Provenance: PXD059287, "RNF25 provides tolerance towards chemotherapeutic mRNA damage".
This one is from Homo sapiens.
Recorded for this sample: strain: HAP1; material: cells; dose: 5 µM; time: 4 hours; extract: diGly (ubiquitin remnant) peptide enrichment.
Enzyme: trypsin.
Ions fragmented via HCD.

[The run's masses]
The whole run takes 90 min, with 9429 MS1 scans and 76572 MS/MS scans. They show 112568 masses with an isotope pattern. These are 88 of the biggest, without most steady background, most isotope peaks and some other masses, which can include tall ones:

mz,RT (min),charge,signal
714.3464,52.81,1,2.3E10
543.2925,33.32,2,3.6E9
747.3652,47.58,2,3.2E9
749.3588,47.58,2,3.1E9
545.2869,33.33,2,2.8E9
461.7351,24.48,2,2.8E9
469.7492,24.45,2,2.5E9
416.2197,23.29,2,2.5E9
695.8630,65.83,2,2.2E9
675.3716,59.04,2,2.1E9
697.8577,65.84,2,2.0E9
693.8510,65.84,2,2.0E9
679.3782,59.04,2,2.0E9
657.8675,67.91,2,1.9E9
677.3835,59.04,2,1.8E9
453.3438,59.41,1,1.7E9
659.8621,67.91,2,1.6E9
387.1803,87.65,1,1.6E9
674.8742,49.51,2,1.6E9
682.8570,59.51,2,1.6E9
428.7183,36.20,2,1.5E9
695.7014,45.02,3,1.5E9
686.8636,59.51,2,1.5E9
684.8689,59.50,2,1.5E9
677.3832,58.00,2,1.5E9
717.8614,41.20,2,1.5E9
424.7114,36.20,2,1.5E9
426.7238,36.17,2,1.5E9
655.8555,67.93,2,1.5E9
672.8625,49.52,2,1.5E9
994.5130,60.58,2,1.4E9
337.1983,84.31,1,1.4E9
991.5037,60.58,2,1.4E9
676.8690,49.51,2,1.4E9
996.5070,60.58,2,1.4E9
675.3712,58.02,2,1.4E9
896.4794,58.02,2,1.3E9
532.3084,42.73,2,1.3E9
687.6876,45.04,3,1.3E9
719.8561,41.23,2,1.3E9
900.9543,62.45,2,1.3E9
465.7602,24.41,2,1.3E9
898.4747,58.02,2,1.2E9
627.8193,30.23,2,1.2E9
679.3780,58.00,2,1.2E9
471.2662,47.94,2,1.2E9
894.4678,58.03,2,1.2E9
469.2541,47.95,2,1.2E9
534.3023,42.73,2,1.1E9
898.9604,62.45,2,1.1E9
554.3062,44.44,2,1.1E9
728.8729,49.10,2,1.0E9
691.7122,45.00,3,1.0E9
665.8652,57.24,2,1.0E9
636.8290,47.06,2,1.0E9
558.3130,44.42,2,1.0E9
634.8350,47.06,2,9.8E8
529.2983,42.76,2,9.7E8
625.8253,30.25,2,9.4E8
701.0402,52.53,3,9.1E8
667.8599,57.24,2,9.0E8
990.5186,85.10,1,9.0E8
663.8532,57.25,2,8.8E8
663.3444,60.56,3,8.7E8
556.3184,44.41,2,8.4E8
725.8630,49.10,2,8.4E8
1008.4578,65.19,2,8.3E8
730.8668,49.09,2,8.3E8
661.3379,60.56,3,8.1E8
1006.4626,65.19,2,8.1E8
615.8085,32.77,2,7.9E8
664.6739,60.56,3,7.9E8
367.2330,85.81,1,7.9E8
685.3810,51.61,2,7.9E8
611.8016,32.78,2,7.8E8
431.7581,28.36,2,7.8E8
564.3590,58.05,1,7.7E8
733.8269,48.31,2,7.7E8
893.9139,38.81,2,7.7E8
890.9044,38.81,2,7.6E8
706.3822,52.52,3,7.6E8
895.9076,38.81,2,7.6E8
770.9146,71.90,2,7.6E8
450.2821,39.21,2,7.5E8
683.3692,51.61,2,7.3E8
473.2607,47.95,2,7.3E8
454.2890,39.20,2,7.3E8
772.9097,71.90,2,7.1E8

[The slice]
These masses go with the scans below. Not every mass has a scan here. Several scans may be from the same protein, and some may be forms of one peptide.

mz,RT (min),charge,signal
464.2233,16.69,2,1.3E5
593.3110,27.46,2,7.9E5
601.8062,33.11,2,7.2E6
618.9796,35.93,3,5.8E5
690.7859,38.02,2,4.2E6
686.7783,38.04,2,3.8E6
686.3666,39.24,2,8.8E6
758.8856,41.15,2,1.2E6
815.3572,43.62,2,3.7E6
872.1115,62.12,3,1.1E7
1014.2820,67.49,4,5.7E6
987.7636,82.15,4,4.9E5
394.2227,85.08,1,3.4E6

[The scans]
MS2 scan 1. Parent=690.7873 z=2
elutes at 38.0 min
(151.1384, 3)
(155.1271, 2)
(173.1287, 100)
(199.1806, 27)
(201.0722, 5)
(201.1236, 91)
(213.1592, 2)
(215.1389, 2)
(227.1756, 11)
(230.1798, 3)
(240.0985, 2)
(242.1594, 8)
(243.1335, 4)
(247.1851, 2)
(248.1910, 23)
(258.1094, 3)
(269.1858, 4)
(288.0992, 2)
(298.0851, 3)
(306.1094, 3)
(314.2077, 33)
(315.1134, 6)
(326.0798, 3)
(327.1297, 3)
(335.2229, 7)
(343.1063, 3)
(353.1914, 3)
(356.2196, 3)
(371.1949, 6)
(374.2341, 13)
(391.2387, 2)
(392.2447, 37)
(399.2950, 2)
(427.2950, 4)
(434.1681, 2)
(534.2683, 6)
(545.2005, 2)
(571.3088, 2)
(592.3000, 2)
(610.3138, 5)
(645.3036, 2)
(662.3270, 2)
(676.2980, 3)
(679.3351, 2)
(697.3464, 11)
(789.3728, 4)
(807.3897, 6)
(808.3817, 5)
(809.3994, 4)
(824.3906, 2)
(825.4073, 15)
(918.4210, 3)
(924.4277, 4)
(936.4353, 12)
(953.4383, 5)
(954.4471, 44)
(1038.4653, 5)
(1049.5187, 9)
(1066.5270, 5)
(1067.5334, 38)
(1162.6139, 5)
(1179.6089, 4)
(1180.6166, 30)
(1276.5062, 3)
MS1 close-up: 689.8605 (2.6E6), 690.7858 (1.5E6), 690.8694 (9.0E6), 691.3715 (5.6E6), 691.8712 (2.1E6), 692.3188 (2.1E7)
Leading candidate: NC[+125.0477]NDFQYESK[+8.0142] (confidence 90%)
Protein: 14-3-3 protein eta (YWHAH, Q04917)
Fragment annotation: 155.1271 y1 | 242.1594 y2 | 534.2683 y4 | 662.3270 y5 | 809.3994 y6 | 924.4277 y7 | 1038.4653 y8 | 343.1063 b2 | 353.1914 y3-H2O | 645.3036 y5-NH3 | 326.0798 b2-NH3 | 315.1134 a2

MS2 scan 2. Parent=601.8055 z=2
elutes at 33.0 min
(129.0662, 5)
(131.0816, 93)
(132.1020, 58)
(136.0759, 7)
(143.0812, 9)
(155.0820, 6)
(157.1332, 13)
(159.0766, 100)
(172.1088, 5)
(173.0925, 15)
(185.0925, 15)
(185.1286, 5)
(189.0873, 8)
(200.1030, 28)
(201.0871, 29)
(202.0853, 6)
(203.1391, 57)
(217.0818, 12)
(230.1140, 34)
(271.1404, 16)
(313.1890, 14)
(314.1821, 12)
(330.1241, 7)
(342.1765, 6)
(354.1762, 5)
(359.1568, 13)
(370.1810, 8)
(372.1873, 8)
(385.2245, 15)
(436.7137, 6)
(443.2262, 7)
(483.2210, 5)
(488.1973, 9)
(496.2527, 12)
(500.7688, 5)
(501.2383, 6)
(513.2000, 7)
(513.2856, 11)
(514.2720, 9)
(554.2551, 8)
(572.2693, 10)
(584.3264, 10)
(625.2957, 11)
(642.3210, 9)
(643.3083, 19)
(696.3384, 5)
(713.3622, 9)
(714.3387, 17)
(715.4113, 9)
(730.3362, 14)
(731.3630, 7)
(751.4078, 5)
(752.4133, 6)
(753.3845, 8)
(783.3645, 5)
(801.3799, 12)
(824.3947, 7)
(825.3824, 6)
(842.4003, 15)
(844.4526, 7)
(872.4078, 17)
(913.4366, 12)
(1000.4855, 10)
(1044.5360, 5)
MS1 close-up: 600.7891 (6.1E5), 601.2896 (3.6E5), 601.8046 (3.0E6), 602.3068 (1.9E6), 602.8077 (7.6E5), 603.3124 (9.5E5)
Leading candidate: SAAEEK(+114.04)AAQAL (confidence 99%)
Protein: Reduced folate transporter (SLC19A1, P41440)
Fragment annotation: 132.1020 y1 | 203.1391 y2 | 715.4113 y6 | 844.4526 y7 | 1044.5360 y9 | 159.0766 b2 | 230.1140 b3 | 359.1568 b4 | 488.1973 b5 | 730.3362 b6 | 801.3799 b7 | 872.4078 b8 | 436.7137 b8++ | 185.1286 y2-H2O | 313.1890 y3-H2O | 783.3645 b7-H2O | 131.0816 a2 | 143.0812 int(AA) | 172.1088 int(AQ-CO) | 173.0925 int(AE-CO) | 200.1030 int(AQ) | 201.0871 int(AE) | 271.1404 int(AAQ) | 314.1821 int(K(+114.04)A) | 342.1765 int(AAQA) | 354.1762 int(EK(+114.04)-H2O) | 372.1873 int(EK(+114.04)) | 443.2262 int(EK(+114.04)A) | 572.2693 int(AEEK(+114.04))

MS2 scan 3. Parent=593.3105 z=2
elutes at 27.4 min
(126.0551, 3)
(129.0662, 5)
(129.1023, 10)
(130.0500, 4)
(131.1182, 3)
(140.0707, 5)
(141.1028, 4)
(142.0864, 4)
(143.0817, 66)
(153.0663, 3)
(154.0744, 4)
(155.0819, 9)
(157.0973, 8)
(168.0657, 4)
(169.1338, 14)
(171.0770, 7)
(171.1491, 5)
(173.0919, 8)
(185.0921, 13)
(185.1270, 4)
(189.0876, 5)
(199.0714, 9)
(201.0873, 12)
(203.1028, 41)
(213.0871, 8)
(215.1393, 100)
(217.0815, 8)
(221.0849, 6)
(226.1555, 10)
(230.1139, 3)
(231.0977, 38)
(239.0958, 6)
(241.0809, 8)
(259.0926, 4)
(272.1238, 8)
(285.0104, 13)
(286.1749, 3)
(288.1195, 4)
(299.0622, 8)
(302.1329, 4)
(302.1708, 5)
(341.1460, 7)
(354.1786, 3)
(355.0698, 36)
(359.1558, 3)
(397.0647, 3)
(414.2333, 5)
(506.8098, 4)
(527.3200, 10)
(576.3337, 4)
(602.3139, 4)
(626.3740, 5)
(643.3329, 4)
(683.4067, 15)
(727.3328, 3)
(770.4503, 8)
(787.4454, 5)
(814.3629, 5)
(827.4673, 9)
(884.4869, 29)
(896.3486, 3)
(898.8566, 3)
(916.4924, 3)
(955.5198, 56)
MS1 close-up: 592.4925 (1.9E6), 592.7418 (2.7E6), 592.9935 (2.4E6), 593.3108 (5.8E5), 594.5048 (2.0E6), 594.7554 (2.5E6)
Leading candidate: TEAGGSGVLQTR(+10.01) (confidence 99%)
Protein: EH domain-binding protein 1-like protein 1 (EHBP1L1, Q8N3D4)
Fragment annotation: 185.1270 y1 | 286.1749 y2 | 414.2333 y3 | 527.3200 y4 | 683.4067 y6 | 827.4673 y8 | 884.4869 y9 | 955.5198 y10 | 231.0977 b2 | 302.1329 b3 | 359.1558 b4 | 213.0871 b2-H2O | 341.1460 b4-H2O | 203.1028 a2

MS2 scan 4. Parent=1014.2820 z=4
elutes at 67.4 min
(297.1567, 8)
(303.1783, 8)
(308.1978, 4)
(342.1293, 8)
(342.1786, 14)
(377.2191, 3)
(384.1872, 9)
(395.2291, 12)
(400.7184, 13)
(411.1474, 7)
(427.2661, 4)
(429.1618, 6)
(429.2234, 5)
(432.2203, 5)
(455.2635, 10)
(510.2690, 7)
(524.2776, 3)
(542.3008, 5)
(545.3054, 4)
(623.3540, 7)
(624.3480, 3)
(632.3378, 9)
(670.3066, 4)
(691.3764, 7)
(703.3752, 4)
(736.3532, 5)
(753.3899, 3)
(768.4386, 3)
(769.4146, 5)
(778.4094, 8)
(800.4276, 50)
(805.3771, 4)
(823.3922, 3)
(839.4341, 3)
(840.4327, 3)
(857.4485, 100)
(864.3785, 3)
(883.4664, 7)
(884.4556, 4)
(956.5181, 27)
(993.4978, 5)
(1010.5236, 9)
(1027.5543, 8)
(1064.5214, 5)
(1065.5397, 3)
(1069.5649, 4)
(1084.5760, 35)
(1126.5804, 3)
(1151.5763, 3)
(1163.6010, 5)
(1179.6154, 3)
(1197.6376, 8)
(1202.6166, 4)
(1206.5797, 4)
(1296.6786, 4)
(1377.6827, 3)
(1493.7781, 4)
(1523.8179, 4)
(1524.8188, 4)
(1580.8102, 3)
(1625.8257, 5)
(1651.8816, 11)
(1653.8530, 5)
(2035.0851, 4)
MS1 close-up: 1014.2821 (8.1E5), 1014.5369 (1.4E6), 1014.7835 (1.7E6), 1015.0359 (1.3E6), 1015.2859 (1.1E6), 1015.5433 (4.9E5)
Leading candidate: AAQALSVQDK(+114.04)GLGGLQPAQSPPLSPEDSLGAVGPASLEQR (confidence 99%)
Protein: Reduced folate transporter (SLC19A1, P41440)
Fragment annotation: 303.1783 y2 | 432.2203 y3 | 545.3054 y4 | 632.3378 y5 | 703.3752 y6 | 800.4276 y7 | 400.7184 y7++ | 857.4485 y8 | 429.2234 y8++ | 956.5181 y9 | 1027.5543 y10 | 1084.5760 y11 | 1625.8257 y16 | 1010.5236 y20++ | 342.1786 b4 | 455.2635 b5 | 542.3008 b6 | 769.4146 b8 | 884.4556 b9 | 1126.5804 b10 | 1296.6786 b12 | 1523.8179 b15 | 1651.8816 b16 | 2035.0851 b20 | 839.4341 y8-H2O | 840.4327 y8-NH3 | 524.2776 b6-H2O | 623.3540 b7-H2O | 427.2661 a5 | 297.1567 int(QPA) | 308.1978 int(PPL) | 342.1293 int(PED) | 384.1872 int(PAQS) | 395.2291 int(SPPL) | 429.1618 int(SPED) | 1524.8188 b15 M+1

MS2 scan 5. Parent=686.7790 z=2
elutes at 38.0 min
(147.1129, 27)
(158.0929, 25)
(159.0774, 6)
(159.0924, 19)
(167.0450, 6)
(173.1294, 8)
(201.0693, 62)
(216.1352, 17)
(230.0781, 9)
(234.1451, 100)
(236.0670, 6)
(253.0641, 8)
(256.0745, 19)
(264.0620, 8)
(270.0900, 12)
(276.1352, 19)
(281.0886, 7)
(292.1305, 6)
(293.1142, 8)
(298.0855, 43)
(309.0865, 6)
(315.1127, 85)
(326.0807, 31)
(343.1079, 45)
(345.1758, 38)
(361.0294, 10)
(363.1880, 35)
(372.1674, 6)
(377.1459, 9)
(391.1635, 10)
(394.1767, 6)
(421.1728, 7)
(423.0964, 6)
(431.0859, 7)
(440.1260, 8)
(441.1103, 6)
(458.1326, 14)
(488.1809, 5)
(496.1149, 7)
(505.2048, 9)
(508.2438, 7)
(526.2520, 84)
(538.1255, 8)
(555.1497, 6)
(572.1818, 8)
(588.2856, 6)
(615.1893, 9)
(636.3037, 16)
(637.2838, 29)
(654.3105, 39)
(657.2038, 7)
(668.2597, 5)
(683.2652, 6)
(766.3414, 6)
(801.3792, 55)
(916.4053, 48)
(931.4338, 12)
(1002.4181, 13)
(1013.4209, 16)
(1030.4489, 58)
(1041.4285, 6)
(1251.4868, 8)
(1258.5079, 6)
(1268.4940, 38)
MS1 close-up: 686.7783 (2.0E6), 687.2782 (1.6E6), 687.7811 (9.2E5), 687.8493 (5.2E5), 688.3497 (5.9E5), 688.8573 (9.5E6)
Compared with scan 1, this peptide measures about 8.02 Da lighter. Shared peaks include that scan's b2. Moved by the same mass: that scan's y1 to 147.1129, y2 to 234.1451, y4 to 526.2520, y5 to 654.3105, y6 to 801.3792.
Leading candidate: NC[+125.0477]NDFQYESK (confidence 90%)
Protein: 14-3-3 protein eta (YWHAH, Q04917)
Fragment annotation: 147.1129 y1 | 234.1451 y2 | 363.1880 y3 | 526.2520 y4 | 654.3105 y5 | 801.3792 y6 | 916.4053 y7 | 1030.4489 y8 | 1258.5079 y9 | 343.1079 b2 | 572.1818 b4 | 216.1352 y2-H2O | 345.1758 y3-H2O | 508.2438 y4-H2O | 636.3037 y5-H2O | 637.2838 y5-NH3 | 1013.4209 y8-NH3 | 326.0807 b2-NH3 | 440.1260 b3-NH3 | 555.1497 b4-NH3 | 315.1127 a2 | 230.0781 int(ND) | 276.1352 int(FQ) | 292.1305 int(QY) | 293.1142 int(YE) | 377.1459 int(NDF) | 391.1635 int(DFQ) | 421.1728 int(QYE) | 458.1326 int(C[+125.0477]ND) | 505.2048 int(NDFQ)

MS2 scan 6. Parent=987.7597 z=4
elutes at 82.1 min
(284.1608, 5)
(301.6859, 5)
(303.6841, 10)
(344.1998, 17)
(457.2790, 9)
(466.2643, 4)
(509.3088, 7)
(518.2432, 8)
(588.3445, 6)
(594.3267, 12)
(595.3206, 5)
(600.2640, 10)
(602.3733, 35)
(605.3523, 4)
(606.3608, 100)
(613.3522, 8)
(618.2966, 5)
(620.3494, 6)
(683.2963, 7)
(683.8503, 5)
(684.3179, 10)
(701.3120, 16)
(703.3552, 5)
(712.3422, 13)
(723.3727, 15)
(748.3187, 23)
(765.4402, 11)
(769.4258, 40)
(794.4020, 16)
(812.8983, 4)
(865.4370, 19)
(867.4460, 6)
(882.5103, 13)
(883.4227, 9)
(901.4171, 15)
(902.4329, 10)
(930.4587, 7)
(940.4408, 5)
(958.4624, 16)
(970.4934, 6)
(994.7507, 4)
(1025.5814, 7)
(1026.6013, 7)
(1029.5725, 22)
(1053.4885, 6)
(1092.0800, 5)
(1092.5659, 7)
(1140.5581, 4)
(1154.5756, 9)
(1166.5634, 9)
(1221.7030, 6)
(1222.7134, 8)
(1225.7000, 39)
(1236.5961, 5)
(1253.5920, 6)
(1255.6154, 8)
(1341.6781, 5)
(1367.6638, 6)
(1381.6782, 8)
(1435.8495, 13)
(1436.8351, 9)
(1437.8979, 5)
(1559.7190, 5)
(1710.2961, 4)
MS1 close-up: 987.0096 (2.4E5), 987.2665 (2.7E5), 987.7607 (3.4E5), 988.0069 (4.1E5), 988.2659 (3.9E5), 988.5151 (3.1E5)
Leading candidate: TVPVSSNDTPPSALQEAAPLTSSM(+15.99)DPLPVFLYPPVQR(+10.01) (confidence 90%)
Protein: Pogo transposable element with ZNF domain (POGZ, Q7Z3K3)
Fragment annotation: 509.3088 y4 | 606.3608 y5 | 303.6841 y5++ | 769.4258 y6 | 882.5103 y7 | 1029.5725 y8 | 1225.7000 y10 | 613.3522 y10++ | 1435.8495 y12 | 1092.0800 y19++ | 1253.5920 b13 | 466.2643 b5-H2O | 883.4227 b9-H2O | 284.1608 int(PVS) | 344.1998 int(PVF) | 457.2790 int(LPVF) | 594.3267 int(PPSALQ) | 600.2640 int(PVSSND) | 620.3494 int(PVFLY)

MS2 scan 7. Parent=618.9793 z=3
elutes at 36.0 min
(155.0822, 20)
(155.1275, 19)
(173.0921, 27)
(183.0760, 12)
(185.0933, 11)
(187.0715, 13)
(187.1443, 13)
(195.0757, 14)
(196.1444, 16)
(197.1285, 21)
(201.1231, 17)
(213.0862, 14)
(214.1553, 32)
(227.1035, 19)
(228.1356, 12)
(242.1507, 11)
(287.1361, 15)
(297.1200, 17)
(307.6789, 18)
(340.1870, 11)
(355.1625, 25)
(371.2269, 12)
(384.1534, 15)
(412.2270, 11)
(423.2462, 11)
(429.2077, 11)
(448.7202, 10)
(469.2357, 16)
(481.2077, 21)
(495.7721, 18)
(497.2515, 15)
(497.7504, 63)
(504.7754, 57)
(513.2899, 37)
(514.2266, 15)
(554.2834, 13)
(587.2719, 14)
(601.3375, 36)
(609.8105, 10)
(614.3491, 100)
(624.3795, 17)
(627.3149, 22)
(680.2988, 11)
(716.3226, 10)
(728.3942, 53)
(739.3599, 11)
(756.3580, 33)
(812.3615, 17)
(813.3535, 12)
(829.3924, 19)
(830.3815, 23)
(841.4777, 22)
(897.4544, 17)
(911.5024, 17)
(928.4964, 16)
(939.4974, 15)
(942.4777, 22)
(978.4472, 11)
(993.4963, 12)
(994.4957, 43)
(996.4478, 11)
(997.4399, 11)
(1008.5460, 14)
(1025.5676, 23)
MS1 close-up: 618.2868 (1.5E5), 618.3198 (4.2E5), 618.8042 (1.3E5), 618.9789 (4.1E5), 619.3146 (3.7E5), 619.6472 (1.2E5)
Leading candidate: EANSK(+114.04)ADPSLNPEQLK (confidence 90%)
Protein: Protein kinase C and casein kinase substrate in neurons protein 2 (PACSIN2, Q9UNF0)
Fragment annotation: 614.3491 y5 | 307.6789 y5++ | 728.3942 y6 | 841.4777 y7 | 928.4964 y8 | 1025.5676 y9 | 513.2899 y9++ | 371.2269 y3-NH3 | 1008.5460 y9-NH3 | 504.7754 y9-NH3++ | 183.0760 b2-H2O | 297.1200 b3-H2O | 384.1534 b4-H2O | 812.3615 b7-H2O | 996.4478 b9-H2O | 173.0921 a2 | 287.1361 a3 | 355.1625 int(PEQ) | 429.2077 int(K(+114.04)AD)

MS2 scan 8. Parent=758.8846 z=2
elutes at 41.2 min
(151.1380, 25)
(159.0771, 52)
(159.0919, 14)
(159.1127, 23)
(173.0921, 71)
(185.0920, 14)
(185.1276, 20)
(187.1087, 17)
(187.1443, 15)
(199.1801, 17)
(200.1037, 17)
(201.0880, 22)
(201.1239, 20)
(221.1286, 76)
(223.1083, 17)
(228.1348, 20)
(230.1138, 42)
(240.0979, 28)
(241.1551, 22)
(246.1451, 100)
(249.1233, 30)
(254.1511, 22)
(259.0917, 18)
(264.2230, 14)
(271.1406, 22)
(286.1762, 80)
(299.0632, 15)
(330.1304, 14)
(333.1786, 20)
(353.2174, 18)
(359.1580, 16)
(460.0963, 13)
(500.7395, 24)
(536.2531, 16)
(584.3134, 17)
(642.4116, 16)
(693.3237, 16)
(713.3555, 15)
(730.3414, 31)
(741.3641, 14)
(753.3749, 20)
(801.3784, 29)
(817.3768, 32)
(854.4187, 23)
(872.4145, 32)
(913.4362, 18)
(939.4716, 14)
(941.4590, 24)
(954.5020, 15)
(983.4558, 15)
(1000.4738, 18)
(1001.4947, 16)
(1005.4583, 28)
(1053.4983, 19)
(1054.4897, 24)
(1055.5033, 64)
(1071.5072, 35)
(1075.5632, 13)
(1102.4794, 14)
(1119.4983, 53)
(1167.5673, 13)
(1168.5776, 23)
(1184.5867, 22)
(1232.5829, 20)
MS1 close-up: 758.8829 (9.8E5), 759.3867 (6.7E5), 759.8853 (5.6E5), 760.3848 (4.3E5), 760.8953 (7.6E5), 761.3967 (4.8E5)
Relative to scan 2, the neutral mass is about 314.16 Da heavier. Recurring here: scan 2's b2, b3, b4, b6, b7 and b8.
Leading candidate: SAAEEK(+114.04)AAQALSVQ (confidence 99%)
Protein: Reduced folate transporter (SLC19A1, P41440)
Fragment annotation: 246.1451 y2 | 333.1786 y3 | 159.0771 b2 | 230.1138 b3 | 359.1580 b4 | 730.3414 b6 | 801.3784 b7 | 872.4145 b8 | 1000.4738 b9 | 500.7395 b9++ | 1071.5072 b10 | 536.2531 b10++ | 1184.5867 b11 | 228.1348 y2-H2O | 983.4558 b9-NH3 | 1053.4983 b10-H2O | 1054.4897 b10-NH3 | 1167.5673 b11-NH3 | 271.1406 int(AAQ) | 330.1304 int(AEE)

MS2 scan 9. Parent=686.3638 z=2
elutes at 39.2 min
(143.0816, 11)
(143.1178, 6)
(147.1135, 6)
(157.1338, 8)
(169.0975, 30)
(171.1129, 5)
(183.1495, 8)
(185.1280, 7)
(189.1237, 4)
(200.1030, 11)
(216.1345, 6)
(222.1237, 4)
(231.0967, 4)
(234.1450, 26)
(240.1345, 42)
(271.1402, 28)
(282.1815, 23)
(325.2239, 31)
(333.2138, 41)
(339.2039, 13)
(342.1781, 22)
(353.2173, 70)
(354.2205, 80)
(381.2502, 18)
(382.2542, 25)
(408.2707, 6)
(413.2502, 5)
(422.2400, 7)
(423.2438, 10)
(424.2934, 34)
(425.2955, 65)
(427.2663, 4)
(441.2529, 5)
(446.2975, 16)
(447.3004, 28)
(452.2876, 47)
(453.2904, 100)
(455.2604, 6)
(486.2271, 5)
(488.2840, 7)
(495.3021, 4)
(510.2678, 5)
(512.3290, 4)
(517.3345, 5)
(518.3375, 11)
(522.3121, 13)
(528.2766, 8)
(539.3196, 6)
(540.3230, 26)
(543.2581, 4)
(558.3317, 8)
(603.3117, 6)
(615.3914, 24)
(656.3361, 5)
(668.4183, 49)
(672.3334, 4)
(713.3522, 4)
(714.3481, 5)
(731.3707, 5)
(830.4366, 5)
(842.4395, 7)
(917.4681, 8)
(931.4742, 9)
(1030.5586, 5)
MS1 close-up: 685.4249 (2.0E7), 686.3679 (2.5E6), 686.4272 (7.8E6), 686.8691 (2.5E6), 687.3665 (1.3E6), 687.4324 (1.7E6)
Leading candidate: AAQALSVQDK(+114.04)GLG (confidence 90%)
Protein: Reduced folate transporter (SLC19A1, P41440)
Fragment annotation: 189.1237 y2 | 488.2840 y4 | 603.3117 y5 | 731.3707 y6 | 830.4366 y7 | 917.4681 y8 | 1030.5586 y9 | 143.0816 b2 | 271.1402 b3 | 342.1781 b4 | 455.2604 b5 | 171.1129 y2-H2O | 713.3522 y6-H2O | 714.3481 y6-NH3 | 427.2663 a5

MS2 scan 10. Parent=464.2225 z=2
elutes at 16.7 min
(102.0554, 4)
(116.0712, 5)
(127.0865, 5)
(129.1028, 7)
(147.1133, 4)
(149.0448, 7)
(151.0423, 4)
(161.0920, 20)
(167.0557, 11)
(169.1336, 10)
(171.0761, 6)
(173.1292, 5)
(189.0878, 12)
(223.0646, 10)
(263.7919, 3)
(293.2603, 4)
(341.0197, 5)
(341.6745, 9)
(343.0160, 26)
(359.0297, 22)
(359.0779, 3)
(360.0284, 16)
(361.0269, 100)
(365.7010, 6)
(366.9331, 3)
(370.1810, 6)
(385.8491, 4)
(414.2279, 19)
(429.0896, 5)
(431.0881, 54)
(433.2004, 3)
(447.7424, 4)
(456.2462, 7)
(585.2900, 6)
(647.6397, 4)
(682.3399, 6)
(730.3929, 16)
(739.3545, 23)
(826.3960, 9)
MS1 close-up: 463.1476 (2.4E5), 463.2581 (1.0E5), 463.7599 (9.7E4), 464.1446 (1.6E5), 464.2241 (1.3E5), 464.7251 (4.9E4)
Leading candidate: TSGPESSMK(+4.03) (confidence 99%)
Protein: Pogo transposable element with ZNF domain (POGZ, Q7Z3K3)
Fragment annotation: 456.2462 y4 | 585.2900 y5 | 682.3399 y6 | 341.6745 y6++ | 739.3545 y7 | 370.1810 y7++ | 826.3960 y8 | 189.0878 b2 | 171.0761 b2-H2O | 161.0920 a2 | 102.0554 E immonium

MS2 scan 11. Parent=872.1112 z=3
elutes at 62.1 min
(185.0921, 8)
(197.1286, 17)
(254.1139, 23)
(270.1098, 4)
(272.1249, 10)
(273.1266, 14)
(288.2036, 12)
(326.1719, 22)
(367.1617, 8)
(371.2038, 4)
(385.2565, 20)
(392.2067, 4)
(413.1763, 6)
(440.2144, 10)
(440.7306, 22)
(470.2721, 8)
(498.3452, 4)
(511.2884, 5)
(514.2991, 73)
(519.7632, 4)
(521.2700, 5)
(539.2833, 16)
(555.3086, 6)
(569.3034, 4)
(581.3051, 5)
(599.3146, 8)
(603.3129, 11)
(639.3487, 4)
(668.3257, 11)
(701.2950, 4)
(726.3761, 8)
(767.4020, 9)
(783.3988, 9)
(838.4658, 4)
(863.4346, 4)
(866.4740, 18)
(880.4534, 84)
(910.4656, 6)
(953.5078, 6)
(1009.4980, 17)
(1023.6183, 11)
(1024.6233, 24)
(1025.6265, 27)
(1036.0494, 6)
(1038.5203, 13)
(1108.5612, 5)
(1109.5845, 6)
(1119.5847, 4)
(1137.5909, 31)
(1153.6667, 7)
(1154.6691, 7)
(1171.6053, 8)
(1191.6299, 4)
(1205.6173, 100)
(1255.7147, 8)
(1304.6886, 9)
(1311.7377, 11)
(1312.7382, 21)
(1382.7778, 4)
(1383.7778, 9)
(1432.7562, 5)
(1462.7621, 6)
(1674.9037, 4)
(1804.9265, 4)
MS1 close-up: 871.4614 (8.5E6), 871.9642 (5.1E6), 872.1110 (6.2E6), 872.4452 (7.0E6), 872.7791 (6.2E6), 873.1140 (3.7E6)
Leading candidate: (+42.01)-MVPSSPAVEK(+114.04)QVPVEPGPDPELR (confidence 99%)
Protein: Reduced folate transporter (SLC19A1, P41440)
Fragment annotation: 288.2036 y2 | 514.2991 y4 | 726.3761 y6 | 783.3988 y7 | 392.2067 y7++ | 880.4534 y8 | 440.7306 y8++ | 1009.4980 y9 | 1108.5612 y10 | 1205.6173 y11 | 603.3129 y11++ | 1304.6886 y12 | 1432.7562 y13 | 1036.0494 y18++ | 1171.6053 y21++ | 273.1266 b2 | 863.4346 y8-NH3 | 185.0921 int(PS) | 197.1286 int(VP) | 254.1139 int(PSS-H2O) | 270.1098 int(GPD) | 272.1249 int(PSS) | 326.1719 int(PVE) | 367.1617 int(PGPD) | 371.2038 int(K(+114.04)Q) | 440.2144 int(PSSPA) | 470.2721 int(K(+114.04)QV) | 539.2833 int(PSSPAV) | 599.3146 int(VEK(+114.04)Q) | 639.3487 int(PAVEK(+114.04)) | 767.4020 int(PAVEK(+114.04)Q)

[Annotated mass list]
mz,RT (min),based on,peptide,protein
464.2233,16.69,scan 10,TSGPESSMK(+4.03),POGZ
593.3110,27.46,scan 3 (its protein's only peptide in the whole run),TEAGGSGVLQTR(+10.01),EHBP1L1 (rests on one peptide)
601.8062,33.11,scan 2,SAAEEK(+114.04)AAQAL,SLC19A1
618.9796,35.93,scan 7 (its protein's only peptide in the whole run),EANSK(+114.04)ADPSLNPEQLK,PACSIN2 (rests on one peptide)
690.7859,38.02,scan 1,NC[+125.0477]NDFQYESK[+8.0142],YWHAH
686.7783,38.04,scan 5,NC[+125.0477]NDFQYESK,YWHAH
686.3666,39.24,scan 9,AAQALSVQDK(+114.04)GLG,SLC19A1
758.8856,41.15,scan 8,SAAEEK(+114.04)AAQALSVQ,SLC19A1
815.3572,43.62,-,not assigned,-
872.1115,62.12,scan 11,(+42.01)-MVPSSPAVEK(+114.04)QVPVEPGPDPELR,SLC19A1
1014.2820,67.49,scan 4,AAQALSVQDK(+114.04)GLGGLQPAQSPPLSPEDSLGAVGPASLEQR,SLC19A1
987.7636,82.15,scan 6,TVPVSSNDTPPSALQEAAPLTSSM(+15.99)DPLPVFLYPPVQR(+10.01),POGZ
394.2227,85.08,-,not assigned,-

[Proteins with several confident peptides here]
- Scans 2, 4, 8, 9 and 11: 5 peptides of Reduced folate transporter (SLC19A1, P41440). These scans cover residues 1-23 and 474-519 of its 591 residues.
- Scans 6 and 10: 2 peptides of Pogo transposable element with ZNF domain (POGZ, Q7Z3K3). These scans cover residues 351-359 and 699-735 of its 1410 residues.